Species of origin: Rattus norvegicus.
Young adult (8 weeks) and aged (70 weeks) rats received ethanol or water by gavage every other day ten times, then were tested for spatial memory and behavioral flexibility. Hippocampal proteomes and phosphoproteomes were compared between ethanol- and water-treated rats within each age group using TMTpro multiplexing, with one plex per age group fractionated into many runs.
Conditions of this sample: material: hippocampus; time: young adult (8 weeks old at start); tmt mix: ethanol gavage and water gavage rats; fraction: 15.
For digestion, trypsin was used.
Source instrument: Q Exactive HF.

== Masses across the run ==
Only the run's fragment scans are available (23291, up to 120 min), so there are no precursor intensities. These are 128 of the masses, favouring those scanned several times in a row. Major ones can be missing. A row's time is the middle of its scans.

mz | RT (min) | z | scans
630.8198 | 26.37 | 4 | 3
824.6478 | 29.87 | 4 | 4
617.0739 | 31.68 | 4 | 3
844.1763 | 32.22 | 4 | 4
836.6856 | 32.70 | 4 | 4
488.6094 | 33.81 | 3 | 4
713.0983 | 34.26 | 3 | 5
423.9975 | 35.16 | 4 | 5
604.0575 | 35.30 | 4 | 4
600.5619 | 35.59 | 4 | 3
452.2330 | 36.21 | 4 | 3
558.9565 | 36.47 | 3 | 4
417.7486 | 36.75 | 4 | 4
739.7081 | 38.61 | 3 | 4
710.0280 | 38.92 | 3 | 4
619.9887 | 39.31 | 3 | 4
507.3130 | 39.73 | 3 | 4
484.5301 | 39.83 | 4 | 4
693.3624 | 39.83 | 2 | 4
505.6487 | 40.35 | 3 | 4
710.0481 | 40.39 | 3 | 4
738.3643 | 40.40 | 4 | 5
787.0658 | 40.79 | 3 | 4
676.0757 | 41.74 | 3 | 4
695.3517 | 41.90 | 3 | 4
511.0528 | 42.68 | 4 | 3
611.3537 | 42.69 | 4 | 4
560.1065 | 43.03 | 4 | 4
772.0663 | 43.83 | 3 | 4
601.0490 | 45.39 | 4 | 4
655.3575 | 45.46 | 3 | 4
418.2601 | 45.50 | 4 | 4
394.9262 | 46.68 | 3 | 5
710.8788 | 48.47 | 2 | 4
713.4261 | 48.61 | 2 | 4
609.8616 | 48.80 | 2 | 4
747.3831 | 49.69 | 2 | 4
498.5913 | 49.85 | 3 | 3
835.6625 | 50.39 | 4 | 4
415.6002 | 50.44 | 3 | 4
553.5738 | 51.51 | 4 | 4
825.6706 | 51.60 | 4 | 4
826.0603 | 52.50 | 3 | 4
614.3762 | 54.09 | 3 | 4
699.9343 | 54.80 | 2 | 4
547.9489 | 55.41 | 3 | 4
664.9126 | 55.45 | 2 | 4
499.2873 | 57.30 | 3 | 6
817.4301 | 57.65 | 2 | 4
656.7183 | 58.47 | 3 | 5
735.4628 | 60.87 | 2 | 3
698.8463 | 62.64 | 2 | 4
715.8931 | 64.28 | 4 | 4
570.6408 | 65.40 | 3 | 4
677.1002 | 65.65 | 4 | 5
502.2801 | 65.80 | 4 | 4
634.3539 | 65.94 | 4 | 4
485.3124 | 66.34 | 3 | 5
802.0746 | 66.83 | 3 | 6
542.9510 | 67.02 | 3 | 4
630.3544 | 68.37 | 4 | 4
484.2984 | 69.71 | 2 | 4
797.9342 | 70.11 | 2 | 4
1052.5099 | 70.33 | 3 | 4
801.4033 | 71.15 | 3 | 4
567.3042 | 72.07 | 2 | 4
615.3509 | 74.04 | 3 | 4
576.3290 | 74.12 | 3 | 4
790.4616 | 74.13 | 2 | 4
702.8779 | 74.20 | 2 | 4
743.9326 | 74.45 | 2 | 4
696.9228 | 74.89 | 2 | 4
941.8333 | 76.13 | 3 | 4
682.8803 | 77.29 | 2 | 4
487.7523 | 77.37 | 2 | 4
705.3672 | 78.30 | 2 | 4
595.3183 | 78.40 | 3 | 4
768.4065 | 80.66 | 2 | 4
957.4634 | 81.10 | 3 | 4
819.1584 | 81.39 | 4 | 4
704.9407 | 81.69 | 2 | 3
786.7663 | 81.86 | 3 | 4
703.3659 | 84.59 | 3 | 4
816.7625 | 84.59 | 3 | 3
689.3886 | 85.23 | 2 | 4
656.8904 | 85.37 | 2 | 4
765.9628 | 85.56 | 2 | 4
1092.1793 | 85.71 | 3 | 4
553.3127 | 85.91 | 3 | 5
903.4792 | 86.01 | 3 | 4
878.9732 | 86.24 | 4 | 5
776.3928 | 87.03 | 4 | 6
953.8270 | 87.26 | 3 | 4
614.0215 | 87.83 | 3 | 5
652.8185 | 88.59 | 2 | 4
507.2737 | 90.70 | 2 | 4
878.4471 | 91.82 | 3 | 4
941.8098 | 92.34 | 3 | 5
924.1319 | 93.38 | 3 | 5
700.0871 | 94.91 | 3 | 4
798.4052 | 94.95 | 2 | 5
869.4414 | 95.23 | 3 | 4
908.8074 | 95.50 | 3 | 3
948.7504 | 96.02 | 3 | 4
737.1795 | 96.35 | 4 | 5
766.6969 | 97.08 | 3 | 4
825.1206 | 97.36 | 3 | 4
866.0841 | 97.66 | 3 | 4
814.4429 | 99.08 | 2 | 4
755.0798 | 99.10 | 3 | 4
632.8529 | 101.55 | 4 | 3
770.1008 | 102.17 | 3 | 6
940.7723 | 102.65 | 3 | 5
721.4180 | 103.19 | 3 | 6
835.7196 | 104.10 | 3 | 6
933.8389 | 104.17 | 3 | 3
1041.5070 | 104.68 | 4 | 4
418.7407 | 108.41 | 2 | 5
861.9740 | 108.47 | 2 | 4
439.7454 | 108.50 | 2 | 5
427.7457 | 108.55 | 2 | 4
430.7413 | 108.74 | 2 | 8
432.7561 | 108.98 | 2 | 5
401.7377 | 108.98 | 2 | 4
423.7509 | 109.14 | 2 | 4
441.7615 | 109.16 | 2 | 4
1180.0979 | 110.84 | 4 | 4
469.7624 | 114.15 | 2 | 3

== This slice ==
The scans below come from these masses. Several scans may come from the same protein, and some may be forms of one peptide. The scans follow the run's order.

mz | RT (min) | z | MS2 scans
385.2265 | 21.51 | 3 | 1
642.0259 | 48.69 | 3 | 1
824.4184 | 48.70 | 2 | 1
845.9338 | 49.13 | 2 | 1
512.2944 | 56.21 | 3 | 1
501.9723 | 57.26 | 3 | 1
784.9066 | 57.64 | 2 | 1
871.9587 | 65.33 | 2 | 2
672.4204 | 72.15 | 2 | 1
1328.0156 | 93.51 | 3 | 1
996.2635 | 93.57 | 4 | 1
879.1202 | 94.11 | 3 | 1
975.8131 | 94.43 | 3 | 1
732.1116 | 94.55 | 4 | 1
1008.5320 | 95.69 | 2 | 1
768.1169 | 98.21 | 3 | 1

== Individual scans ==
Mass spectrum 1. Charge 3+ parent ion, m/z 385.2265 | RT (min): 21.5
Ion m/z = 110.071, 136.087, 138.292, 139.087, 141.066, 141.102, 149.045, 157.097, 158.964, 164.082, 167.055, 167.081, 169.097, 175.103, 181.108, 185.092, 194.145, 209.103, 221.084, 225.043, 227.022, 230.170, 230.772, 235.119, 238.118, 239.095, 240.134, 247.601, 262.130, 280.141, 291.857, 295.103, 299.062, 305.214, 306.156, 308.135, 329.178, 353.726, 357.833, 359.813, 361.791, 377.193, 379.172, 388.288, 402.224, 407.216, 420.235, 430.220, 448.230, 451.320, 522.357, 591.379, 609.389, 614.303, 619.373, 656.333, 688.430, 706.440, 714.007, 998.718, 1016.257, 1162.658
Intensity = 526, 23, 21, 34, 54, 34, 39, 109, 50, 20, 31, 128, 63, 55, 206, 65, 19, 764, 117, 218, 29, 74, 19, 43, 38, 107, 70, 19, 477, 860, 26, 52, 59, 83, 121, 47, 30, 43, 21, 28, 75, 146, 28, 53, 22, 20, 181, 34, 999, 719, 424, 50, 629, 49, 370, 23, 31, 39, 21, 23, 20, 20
Match: HAAPAPSAK(tmtpro)
Confidence in the match: confident
Matched peaks:
mz,ion
451.320,y1
522.357,y2
609.389,y3
706.440,y4
353.726,y4^2
209.103,b2
280.141,b3
377.193,b4
448.230,b5
591.379,y3-H2O
688.430,y4-H2O
262.130,b3-H2O
430.220,b5-H2O
614.303,b7-H2O
181.108,a2
420.235,a5
141.102,int. AP-CO
157.097,int. PS-CO
167.081,int. PS-H2O
169.097,int. AP
185.092,int. PS
240.134,int. AAP
110.071,imm H
305.214,whole tag

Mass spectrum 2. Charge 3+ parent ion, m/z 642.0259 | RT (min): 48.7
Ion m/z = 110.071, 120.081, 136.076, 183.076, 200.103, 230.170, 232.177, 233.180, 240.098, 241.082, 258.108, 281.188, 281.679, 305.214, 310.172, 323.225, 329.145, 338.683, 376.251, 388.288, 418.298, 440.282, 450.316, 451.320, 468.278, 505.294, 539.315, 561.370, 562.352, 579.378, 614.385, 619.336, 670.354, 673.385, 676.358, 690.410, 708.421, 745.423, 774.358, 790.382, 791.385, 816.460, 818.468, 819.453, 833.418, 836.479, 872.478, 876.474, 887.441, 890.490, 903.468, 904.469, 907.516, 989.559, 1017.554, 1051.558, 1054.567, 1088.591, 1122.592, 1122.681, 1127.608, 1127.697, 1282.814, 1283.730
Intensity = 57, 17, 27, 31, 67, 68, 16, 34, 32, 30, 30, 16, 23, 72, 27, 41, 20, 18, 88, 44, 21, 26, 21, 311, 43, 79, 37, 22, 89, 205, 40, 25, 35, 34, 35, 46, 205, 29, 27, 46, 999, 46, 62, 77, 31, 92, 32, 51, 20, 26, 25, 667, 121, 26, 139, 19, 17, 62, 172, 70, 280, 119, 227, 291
Match: (tmtpro)-AENGDLIAQEQK(tmtpro)
Confidence in the match: confident
Matched peaks:
mz,ion
451.320,y1
579.378,y2
708.421,y3
836.479,y4
907.516,y5
376.251,b1
505.294,b2
619.336,b3
676.358,b4
791.385,b5
904.469,b6
1017.554,b7
1088.591,b8
561.370,y2-H2O
562.352,y2-NH3
281.679,y2-NH3^2
690.410,y3-H2O
818.468,y4-H2O
819.453,y4-NH3
890.490,y5-NH3
774.358,b5-NH3
887.441,b6-NH3
876.474,a6
989.559,a7
200.103,int. AQ
240.098,int. QE-H2O
258.108,int. QE
329.145,int. AQE
305.214,whole tag

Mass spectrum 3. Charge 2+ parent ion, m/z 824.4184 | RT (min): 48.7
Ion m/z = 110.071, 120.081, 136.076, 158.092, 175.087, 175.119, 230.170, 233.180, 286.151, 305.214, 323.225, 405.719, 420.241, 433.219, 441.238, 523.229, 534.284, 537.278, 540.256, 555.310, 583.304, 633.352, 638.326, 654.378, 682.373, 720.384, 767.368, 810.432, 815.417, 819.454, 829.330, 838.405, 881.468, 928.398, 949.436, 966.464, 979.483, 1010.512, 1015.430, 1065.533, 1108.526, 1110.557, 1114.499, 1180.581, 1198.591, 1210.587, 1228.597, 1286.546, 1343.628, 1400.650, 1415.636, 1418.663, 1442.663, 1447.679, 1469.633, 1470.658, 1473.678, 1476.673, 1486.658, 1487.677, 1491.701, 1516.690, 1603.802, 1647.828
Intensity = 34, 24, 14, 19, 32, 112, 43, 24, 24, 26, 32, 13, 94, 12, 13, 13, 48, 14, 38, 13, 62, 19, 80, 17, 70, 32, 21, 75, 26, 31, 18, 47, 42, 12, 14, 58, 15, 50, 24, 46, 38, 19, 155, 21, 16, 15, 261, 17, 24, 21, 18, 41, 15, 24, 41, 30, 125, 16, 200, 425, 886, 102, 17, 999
Match: (tmtpro)-DYVQAETSFQR
Confidence in the match: confident
Matched peaks:
mz,ion
175.119,y1
537.278,y4
638.326,y5
767.368,y6
838.405,y7
966.464,y8
1065.533,y9
1228.597,y10
420.241,b1
583.304,b2
682.373,b3
810.432,b4
881.468,b5
1010.512,b6
1198.591,b8
158.092,y1-NH3
286.151,y2-NH3
433.219,y3-NH3
949.436,y8-NH3
1210.587,y10-H2O
1180.581,b8-H2O
555.310,a2
654.378,a3
815.417,prec-H2O^2
1647.828,prec
120.081,imm F
136.076,imm Y
305.214,whole tag

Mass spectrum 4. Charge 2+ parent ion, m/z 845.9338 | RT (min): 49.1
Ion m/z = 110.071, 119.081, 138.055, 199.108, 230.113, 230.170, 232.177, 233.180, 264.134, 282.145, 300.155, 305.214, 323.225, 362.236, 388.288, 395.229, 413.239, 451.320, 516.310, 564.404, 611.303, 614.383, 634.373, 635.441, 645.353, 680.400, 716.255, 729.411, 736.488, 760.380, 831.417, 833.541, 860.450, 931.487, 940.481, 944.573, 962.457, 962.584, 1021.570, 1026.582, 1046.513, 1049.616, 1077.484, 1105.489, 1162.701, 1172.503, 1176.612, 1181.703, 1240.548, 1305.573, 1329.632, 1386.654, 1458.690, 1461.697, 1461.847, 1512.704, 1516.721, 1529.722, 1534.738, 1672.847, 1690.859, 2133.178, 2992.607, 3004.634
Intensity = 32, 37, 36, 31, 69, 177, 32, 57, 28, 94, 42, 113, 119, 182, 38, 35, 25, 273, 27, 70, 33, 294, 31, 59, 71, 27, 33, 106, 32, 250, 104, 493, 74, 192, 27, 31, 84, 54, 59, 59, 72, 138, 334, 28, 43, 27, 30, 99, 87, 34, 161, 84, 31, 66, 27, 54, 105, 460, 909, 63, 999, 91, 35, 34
Match: (tmtpro)-GPGEDAMDYK(tmtpro)
Confidence in the match: confident
Matched peaks:
mz,ion
451.320,y1
614.383,y2
729.411,y3
860.450,y4
931.487,y5
1046.513,y6
1329.632,y9
362.236,b1
516.310,b3
645.353,b4
760.380,b5
831.417,b6
962.457,b7
1077.484,b8
1240.548,b9
1690.859,prec
305.214,whole tag

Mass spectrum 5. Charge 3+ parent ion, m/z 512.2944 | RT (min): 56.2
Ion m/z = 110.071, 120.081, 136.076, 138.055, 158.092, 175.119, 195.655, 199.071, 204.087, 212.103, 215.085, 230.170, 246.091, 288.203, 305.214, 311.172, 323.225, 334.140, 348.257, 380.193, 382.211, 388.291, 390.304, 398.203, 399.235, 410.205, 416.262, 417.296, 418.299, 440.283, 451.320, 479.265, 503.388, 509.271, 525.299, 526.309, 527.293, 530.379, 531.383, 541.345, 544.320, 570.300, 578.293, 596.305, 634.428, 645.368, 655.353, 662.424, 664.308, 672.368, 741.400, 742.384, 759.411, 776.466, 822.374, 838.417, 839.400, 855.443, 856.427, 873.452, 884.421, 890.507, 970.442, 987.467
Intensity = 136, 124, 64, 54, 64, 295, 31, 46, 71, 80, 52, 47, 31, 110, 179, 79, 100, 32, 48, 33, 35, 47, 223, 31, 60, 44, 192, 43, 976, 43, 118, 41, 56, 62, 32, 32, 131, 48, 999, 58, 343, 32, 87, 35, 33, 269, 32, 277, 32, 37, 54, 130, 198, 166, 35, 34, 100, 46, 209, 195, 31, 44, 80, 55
Match: (tmtpro)-ILMNNTQQLR
Confidence in the match: confident
Matched peaks:
mz,ion
175.119,y1
288.203,y2
416.262,y3
544.320,y4
645.368,y5
759.411,y6
873.452,y7
418.299,b1
531.383,b2
662.424,b3
776.466,b4
890.507,b5
158.092,y1-NH3
399.235,y3-NH3
526.309,y4-H2O
527.293,y4-NH3
741.400,y6-H2O
742.384,y6-NH3
855.443,y7-H2O
856.427,y7-NH3
987.467,y8-NH3
390.304,a1
503.388,a2
634.428,a3
246.091,int. MN
305.214,whole tag

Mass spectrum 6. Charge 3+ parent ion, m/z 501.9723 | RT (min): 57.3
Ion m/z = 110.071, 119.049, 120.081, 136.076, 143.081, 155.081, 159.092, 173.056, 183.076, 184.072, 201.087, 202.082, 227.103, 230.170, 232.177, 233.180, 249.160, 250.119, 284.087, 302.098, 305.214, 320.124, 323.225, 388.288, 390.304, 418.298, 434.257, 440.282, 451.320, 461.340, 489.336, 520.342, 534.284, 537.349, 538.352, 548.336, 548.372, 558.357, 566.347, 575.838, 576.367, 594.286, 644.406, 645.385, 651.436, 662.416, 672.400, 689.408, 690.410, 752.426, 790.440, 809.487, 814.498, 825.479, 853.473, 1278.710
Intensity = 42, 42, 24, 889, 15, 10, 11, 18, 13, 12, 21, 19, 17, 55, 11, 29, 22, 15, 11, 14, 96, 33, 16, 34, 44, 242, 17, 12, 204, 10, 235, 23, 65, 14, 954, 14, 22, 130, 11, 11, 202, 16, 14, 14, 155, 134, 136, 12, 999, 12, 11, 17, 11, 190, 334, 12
Match: (tmtpro)-LASNYISK(tmtpro)
Confidence in the match: confident
Matched peaks:
mz,ion
451.320,y1
538.352,y2
651.436,y3
814.498,y4
418.298,b1
489.336,b2
576.367,b3
690.410,b4
853.473,b5
520.342,y2-H2O
558.357,b3-H2O
672.400,b4-H2O
390.304,a1
461.340,a2
548.372,a3
662.416,a4
825.479,a5
184.072,int. SN-H2O
202.082,int. SN
136.076,imm Y
305.214,whole tag

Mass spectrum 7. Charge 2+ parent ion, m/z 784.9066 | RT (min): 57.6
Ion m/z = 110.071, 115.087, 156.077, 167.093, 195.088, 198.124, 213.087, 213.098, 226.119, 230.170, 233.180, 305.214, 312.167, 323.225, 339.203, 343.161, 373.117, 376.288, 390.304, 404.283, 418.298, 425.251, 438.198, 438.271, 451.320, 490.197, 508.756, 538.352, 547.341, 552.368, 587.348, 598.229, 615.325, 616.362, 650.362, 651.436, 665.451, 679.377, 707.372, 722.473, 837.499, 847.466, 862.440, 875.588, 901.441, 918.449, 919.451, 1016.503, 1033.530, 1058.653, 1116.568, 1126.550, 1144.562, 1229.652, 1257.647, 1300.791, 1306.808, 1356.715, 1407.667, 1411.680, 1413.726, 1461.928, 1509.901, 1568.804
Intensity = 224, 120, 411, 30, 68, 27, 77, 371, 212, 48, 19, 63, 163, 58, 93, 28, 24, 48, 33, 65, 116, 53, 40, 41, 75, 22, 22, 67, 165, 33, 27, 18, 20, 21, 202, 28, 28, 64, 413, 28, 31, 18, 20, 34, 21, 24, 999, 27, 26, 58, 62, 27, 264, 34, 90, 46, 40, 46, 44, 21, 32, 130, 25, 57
Match: (tmtpro)-LEC(cam)PDPQIVGH
Confidence in the match: confident
Matched peaks:
mz,ion
156.077,y1
213.098,y2
312.167,y3
425.251,y4
650.362,y6
862.440,y8
418.298,b1
547.341,b2
707.372,b3
919.451,b5
1016.503,b6
1144.562,b7
1257.647,b8
1356.715,b9
1413.726,b10
195.088,y2-H2O
901.441,b5-H2O
1126.550,b7-H2O
390.304,a1
679.377,a3
1116.568,a7
1229.652,a8
1568.804,prec
198.124,int. PQ-CO
213.087,int. PD
226.119,int. PQ
339.203,int. PQI
373.117,int. C(cam)PD
438.198,int. PDPQ
438.271,int. PQIV
110.071,imm H
305.214,whole tag

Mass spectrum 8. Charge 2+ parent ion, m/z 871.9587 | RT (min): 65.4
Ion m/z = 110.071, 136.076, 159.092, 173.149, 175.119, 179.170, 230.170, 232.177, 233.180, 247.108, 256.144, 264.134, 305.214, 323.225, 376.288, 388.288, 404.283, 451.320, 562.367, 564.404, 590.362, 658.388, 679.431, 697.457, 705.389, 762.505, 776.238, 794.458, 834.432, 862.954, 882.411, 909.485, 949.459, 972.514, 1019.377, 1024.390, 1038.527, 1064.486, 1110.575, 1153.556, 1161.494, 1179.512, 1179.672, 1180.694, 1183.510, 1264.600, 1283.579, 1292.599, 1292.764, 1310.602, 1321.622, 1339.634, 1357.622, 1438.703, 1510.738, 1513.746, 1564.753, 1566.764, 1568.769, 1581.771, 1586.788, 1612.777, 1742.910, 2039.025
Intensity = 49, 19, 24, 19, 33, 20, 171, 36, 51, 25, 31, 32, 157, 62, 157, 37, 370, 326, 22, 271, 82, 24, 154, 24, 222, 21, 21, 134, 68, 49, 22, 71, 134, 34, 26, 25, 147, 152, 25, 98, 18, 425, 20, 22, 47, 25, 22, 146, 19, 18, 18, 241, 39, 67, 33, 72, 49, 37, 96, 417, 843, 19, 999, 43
Match: (tmtpro)-VWDEDDDIK(tmtpro)
Confidence in the match: confident
Matched peaks:
mz,ion
451.320,y1
564.404,y2
679.431,y3
794.458,y4
909.485,y5
1038.527,y6
1153.556,y7
1339.634,y8
404.283,b1
590.362,b2
705.389,b3
834.432,b4
949.459,b5
1064.486,b6
1179.512,b7
1292.599,b8
1321.622,y8-H2O
1161.494,b7-H2O
376.288,a1
562.367,a2
1264.600,a8
862.954,prec-H2O^2
1742.910,prec
159.092,imm W
305.214,whole tag

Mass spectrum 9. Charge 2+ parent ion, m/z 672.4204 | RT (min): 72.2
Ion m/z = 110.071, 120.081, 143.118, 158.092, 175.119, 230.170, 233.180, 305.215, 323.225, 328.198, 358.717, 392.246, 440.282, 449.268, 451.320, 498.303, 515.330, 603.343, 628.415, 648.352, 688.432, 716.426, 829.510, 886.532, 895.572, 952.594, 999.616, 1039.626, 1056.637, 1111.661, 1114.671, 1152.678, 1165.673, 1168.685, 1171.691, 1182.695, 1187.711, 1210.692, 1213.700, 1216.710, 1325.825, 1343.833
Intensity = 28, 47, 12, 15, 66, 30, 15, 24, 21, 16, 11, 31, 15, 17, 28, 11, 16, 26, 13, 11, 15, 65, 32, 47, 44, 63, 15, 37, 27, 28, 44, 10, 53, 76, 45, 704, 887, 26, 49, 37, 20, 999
Match: (tmtpro)-SGPGLIGLGIR
Confidence in the match: probable
Matched peaks:
mz,ion
175.119,y1
515.330,y5
628.415,y6
895.572,y9
952.594,y10
392.246,b1
449.268,b2
603.343,b4
716.426,b5
829.510,b6
886.532,b7
999.616,b8
1056.637,b9
158.092,y1-NH3
328.198,y3-NH3
498.303,y5-NH3
688.432,a5
1343.833,prec
305.215,whole tag

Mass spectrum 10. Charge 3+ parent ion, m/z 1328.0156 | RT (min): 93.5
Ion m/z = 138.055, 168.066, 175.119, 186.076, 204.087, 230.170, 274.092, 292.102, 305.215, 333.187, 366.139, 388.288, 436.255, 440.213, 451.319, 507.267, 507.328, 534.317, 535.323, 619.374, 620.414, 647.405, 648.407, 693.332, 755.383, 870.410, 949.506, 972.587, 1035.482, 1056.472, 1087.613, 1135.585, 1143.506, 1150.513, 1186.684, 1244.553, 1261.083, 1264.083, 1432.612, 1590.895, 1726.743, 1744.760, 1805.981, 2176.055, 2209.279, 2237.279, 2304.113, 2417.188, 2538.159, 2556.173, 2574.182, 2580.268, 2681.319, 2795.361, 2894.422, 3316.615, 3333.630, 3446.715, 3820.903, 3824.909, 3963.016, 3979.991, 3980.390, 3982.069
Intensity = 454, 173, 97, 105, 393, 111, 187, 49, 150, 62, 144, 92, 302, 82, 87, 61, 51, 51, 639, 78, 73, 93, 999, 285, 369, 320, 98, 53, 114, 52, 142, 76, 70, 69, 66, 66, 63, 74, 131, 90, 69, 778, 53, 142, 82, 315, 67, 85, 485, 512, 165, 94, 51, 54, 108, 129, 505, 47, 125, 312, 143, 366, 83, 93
Match: (tmtpro)-MVIPGGIDVNTYLQK(tmtpro)PSQGMTSADDFFQGTR
Confidence in the match: confident
Matched peaks:
mz,ion
175.119,y1
333.187,y3
755.383,y6
870.410,y7
1056.472,y9
1143.506,y10
1244.553,y11
1432.612,y13
1744.760,y16
436.255,b1
535.323,b2
648.407,b3
972.587,b7
1087.613,b8
1186.684,b9
1805.981,b14
1726.743,y16-H2O
3316.615,y28-H2O
507.328,a2
620.414,a3
440.213,int. PGGID
305.215,whole tag

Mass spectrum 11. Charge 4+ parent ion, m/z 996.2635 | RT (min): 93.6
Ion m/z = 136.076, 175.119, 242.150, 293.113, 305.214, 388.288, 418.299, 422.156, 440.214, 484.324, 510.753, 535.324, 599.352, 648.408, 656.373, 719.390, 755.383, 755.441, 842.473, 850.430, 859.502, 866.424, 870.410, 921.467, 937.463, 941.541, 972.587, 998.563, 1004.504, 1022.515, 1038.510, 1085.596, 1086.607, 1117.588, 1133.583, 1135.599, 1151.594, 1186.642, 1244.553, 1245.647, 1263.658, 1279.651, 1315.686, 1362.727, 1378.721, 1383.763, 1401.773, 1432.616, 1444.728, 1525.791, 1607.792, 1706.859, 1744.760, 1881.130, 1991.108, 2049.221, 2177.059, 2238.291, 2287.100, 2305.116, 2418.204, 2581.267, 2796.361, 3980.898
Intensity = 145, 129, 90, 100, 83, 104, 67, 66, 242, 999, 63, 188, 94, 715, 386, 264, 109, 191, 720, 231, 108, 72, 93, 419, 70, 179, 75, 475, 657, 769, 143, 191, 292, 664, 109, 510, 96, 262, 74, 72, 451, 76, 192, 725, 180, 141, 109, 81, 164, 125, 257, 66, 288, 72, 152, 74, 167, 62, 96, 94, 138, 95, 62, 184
Same neutral mass as scan 10, in a different charge state and at about the same time. Shared peaks include that scan's b3, b7, y1, y6, y7, y11, y13 and y16.
Match: (tmtpro)-MVIPGGIDVNTYLQK(tmtpro)PSQGMTSADDFFQGTR
Confidence in the match: confident
Matched peaks:
mz,ion
175.119,y1
755.383,y6
870.410,y7
1244.553,y11
1432.616,y13
1744.760,y16
2177.059,y17
2305.116,y18
2418.204,y19
2581.267,y20
2796.361,y22
535.324,b2
648.408,b3
859.502,b6
972.587,b7
1401.773,b11
2238.291,b15
2287.100,y18-H2O
1383.763,b11-H2O
440.214,int. PGGID
136.076,imm Y
305.214,whole tag

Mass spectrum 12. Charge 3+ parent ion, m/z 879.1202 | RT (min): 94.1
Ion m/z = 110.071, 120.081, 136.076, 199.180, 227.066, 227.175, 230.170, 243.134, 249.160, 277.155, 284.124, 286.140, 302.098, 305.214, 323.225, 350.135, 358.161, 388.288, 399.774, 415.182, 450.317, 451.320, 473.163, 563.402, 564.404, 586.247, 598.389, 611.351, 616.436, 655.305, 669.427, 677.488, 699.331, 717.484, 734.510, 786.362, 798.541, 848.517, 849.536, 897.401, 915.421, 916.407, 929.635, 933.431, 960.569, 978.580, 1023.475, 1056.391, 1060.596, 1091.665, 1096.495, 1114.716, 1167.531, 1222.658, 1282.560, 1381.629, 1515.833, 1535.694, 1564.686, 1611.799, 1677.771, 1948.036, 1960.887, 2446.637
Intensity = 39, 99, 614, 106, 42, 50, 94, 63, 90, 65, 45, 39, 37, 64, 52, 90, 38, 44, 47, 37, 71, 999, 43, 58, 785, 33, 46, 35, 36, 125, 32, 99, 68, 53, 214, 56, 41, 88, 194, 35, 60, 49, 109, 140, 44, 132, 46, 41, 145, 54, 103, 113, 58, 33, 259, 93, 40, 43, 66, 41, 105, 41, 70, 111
Match: IINDDQSFYADVYLEDGLIK(tmtpro)
Confidence in the match: confident
Matched peaks:
mz,ion
451.320,y1
564.404,y2
677.488,y3
734.510,y4
849.536,y5
978.580,y6
1091.665,y7
227.175,b2
699.331,b6
786.362,b7
933.431,b8
1096.495,b9
1167.531,b10
1282.560,b11
1381.629,b12
717.484,y4-NH3
960.569,y6-H2O
915.421,b8-H2O
916.407,b8-NH3
199.180,a2
243.134,int. LE
249.160,int. YL-CO
277.155,int. YL
286.140,int. ADV
302.098,int. EDG
350.135,int. YAD
358.161,int. LED
415.182,int. LEDG
473.163,int. NDDQ
120.081,imm F
136.076,imm Y
305.214,whole tag

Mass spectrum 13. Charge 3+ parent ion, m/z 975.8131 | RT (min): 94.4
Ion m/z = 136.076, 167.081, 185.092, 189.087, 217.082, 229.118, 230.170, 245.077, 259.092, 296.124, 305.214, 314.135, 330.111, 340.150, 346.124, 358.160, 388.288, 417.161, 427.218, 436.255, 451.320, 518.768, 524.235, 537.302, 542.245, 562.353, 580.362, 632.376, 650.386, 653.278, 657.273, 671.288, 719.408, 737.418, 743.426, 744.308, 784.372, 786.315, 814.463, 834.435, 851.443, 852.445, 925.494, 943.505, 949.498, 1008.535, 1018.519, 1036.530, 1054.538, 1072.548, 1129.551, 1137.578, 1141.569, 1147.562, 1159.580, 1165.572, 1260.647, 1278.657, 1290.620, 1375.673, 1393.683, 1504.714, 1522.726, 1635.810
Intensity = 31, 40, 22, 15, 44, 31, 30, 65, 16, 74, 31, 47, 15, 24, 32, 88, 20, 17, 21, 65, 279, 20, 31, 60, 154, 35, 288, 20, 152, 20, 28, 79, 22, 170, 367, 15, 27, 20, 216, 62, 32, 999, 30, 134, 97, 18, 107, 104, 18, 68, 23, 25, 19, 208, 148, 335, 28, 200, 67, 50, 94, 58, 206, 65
Match: (tmtpro)-MTLSDPSELDELMSEEAYEK(tmtpro)
Confidence in the match: confident
Matched peaks:
mz,ion
451.320,y1
580.362,y2
743.426,y3
814.463,y4
943.505,y5
1072.548,y6
1159.580,y7
1290.620,y8
436.255,b1
537.302,b2
650.386,b3
737.418,b4
852.445,b5
949.498,b6
1036.530,b7
1165.572,b8
1278.657,b9
1393.683,b10
1522.726,b11
1635.810,b12
562.353,y2-H2O
925.494,y5-H2O
1054.538,y6-H2O
1141.569,y7-H2O
632.376,b3-H2O
719.408,b4-H2O
834.435,b5-H2O
1018.519,b7-H2O
1147.562,b8-H2O
1260.647,b9-H2O
1375.673,b10-H2O
1504.714,b11-H2O
1008.535,a7
1137.578,a8
167.081,int. PS-H2O
185.092,int. PS
189.087,int. SE-CO
217.082,int. SE
229.118,int. LD
245.077,int. DE
259.092,int. EE
296.124,int. PSE-H2O
314.135,int. PSE
340.150,int. ELD-H2O
346.124,int. SEE
358.160,int. ELD
417.161,int. SEEA
427.218,int. PSEL
542.245,int. PSELD
671.288,int. PSELDE
136.076,imm Y
305.214,whole tag

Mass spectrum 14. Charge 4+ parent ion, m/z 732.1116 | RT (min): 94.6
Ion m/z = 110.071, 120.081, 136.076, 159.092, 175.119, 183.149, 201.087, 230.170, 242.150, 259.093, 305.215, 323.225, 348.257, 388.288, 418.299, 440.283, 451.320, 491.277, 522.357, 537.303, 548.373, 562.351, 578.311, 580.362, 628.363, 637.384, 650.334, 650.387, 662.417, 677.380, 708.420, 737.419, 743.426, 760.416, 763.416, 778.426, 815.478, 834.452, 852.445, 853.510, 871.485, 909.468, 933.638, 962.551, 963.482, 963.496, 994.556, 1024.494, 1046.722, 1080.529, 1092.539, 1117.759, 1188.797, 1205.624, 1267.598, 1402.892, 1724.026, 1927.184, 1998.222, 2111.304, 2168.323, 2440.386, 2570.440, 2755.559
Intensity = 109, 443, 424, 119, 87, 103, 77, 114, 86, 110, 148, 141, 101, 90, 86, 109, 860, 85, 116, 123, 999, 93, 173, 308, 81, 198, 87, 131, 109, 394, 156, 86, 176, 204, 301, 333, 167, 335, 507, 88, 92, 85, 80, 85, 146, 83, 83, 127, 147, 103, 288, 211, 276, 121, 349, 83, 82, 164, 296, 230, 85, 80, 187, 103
The same neutral mass as scan 13, in a different charge state and at about the same time. Shared peaks include scan 13's b2, b3, b4, b5, y1, y2 and y3.
Match: (tmtpro)-MTLSDPSELDELMSEEAYEK(tmtpro)
Confidence in the match: probable
Matched peaks:
mz,ion
451.320,y1
580.362,y2
743.426,y3
537.303,b2
650.387,b3
737.419,b4
852.445,b5
562.351,y2-H2O
136.076,imm Y
305.215,whole tag

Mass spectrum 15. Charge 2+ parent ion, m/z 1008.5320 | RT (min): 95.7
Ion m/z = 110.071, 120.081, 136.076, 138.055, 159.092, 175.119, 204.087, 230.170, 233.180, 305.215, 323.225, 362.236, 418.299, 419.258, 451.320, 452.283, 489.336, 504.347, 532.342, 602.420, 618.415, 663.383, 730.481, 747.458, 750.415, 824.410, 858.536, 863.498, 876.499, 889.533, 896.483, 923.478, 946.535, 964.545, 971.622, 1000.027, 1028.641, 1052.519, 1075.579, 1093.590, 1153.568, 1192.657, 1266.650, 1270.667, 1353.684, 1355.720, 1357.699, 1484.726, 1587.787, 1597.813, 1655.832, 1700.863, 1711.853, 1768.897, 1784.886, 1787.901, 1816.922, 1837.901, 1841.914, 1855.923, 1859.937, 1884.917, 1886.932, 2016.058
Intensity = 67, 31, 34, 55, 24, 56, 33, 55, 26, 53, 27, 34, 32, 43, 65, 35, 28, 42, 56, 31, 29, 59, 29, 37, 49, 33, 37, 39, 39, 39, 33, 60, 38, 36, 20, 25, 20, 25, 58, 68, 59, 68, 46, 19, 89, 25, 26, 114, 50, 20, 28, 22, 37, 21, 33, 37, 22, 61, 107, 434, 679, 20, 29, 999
Match: (tmtpro)-GGIMSLTEVYC(cam)LVNR
Confidence in the match: confident
Matched peaks:
mz,ion
175.119,y1
824.410,y6
923.478,y7
1052.519,y8
1153.568,y9
1266.650,y10
1353.684,y11
1484.726,y12
1597.813,y13
362.236,b1
419.258,b2
532.342,b3
663.383,b4
750.415,b5
863.498,b6
964.545,b7
1093.590,b8
1192.657,b9
1355.720,b10
946.535,b7-H2O
1075.579,b8-H2O
504.347,a3
1000.027,prec-NH3^2
2016.058,prec
136.076,imm Y
305.215,whole tag

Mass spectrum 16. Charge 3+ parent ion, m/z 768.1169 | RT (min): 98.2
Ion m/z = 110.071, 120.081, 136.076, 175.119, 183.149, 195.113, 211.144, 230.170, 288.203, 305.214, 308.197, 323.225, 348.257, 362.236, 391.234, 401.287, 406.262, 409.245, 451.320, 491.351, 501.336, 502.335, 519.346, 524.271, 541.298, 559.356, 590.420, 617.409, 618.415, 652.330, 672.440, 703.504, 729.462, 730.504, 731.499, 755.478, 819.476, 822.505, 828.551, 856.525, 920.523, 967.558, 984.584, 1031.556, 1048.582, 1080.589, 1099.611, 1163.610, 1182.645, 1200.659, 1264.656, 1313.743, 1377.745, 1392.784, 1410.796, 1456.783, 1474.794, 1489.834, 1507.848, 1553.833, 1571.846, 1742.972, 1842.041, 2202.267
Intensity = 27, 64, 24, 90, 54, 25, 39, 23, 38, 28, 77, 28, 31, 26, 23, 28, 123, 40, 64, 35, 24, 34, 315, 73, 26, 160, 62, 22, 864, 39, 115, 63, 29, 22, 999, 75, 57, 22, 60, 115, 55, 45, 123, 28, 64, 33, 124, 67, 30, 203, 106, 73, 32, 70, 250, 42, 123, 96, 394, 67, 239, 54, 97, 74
Match: (tmtpro)-TIVLPPLTDQTM(ox)IGTLLR
Confidence in the match: confident
Matched peaks:
mz,ion
175.119,y1
288.203,y2
401.287,y3
502.335,y4
559.356,y5
672.440,y6
819.476,y7
920.523,y8
1048.582,y9
1163.610,y10
1264.656,y11
1377.745,y12
1474.794,y13
1571.846,y14
406.262,b1
519.346,b2
618.415,b3
731.499,b4
828.551,b5
755.478,y7-CH4SO
856.525,y8-CH4SO
984.584,y9-CH4SO
1031.556,y9-NH3
1099.611,y10-CH4SO
1200.659,y11-CH4SO
1313.743,y12-CH4SO
1410.796,y13-CH4SO
1456.783,y13-H2O
1507.848,y14-CH4SO
1553.833,y14-H2O
501.336,b2-H2O
491.351,a2
590.420,a3
703.504,a4
183.149,int. LP-CO
195.113,int. PP
211.144,int. LP
308.197,int. LPP
409.245,int. PPLT
524.271,int. PPLTD
652.330,int. PPLTDQ
305.214,whole tag

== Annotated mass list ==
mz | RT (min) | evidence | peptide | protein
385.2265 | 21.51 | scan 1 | HAAPAPSAK(tmtpro) | Crmp1
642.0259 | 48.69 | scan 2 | (tmtpro)-AENGDLIAQEQK(tmtpro) | Crmp1
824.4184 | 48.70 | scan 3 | (tmtpro)-DYVQAETSFQR | Skic3
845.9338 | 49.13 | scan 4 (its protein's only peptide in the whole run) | (tmtpro)-GPGEDAMDYK(tmtpro) | Akt2 (rests on one peptide)
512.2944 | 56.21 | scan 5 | (tmtpro)-ILMNNTQQLR | Unc13a
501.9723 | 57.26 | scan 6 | (tmtpro)-LASNYISK(tmtpro) | Mblac2
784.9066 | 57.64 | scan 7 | (tmtpro)-LEC(cam)PDPQIVGH | Unc13a
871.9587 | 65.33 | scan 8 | (tmtpro)-VWDEDDDIK(tmtpro) | a variant or close relative of Unc13a
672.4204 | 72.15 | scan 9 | (tmtpro)-SGPGLIGLGIR | Skic3
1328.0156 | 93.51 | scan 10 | (tmtpro)-MVIPGGIDVNTYLQK(tmtpro)PSQGMTSADDFFQGTR | Crmp1
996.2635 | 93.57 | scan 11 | (tmtpro)-MVIPGGIDVNTYLQK(tmtpro)PSQGMTSADDFFQGTR | Crmp1
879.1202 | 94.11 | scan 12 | IINDDQSFYADVYLEDGLIK(tmtpro) | Crmp1
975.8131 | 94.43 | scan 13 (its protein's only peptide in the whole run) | (tmtpro)-MTLSDPSELDELMSEEAYEK(tmtpro) | Gcsh (rests on one peptide)
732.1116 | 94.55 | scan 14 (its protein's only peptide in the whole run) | (tmtpro)-MTLSDPSELDELMSEEAYEK(tmtpro) | Gcsh (rests on one peptide)
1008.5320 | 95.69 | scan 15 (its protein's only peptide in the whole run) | (tmtpro)-GGIMSLTEVYC(cam)LVNR | Vps36 (rests on one peptide)
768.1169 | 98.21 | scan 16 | (tmtpro)-TIVLPPLTDQTM(ox)IGTLLR | Unc13a

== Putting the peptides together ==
- Scans 1, 2, 10, 11 and 12: 4 peptides of Dihydropyrimidinase-related protein 1 (Crmp1, Q62950). These scans cover residues 24-43, 64-94, 199-210 and 512-520 of its 572 residues.
- Scans 3 and 9: 2 peptides of SKI3 subunit of superkiller complex (Skic3, D3ZL50). These scans cover residues 271-281 and 435-445 of its 1563 residues.
- Scans 5, 7, 8 and 16: 4 peptides of Protein unc-13 homolog A (Unc13a, Q62768) or of its close relatives.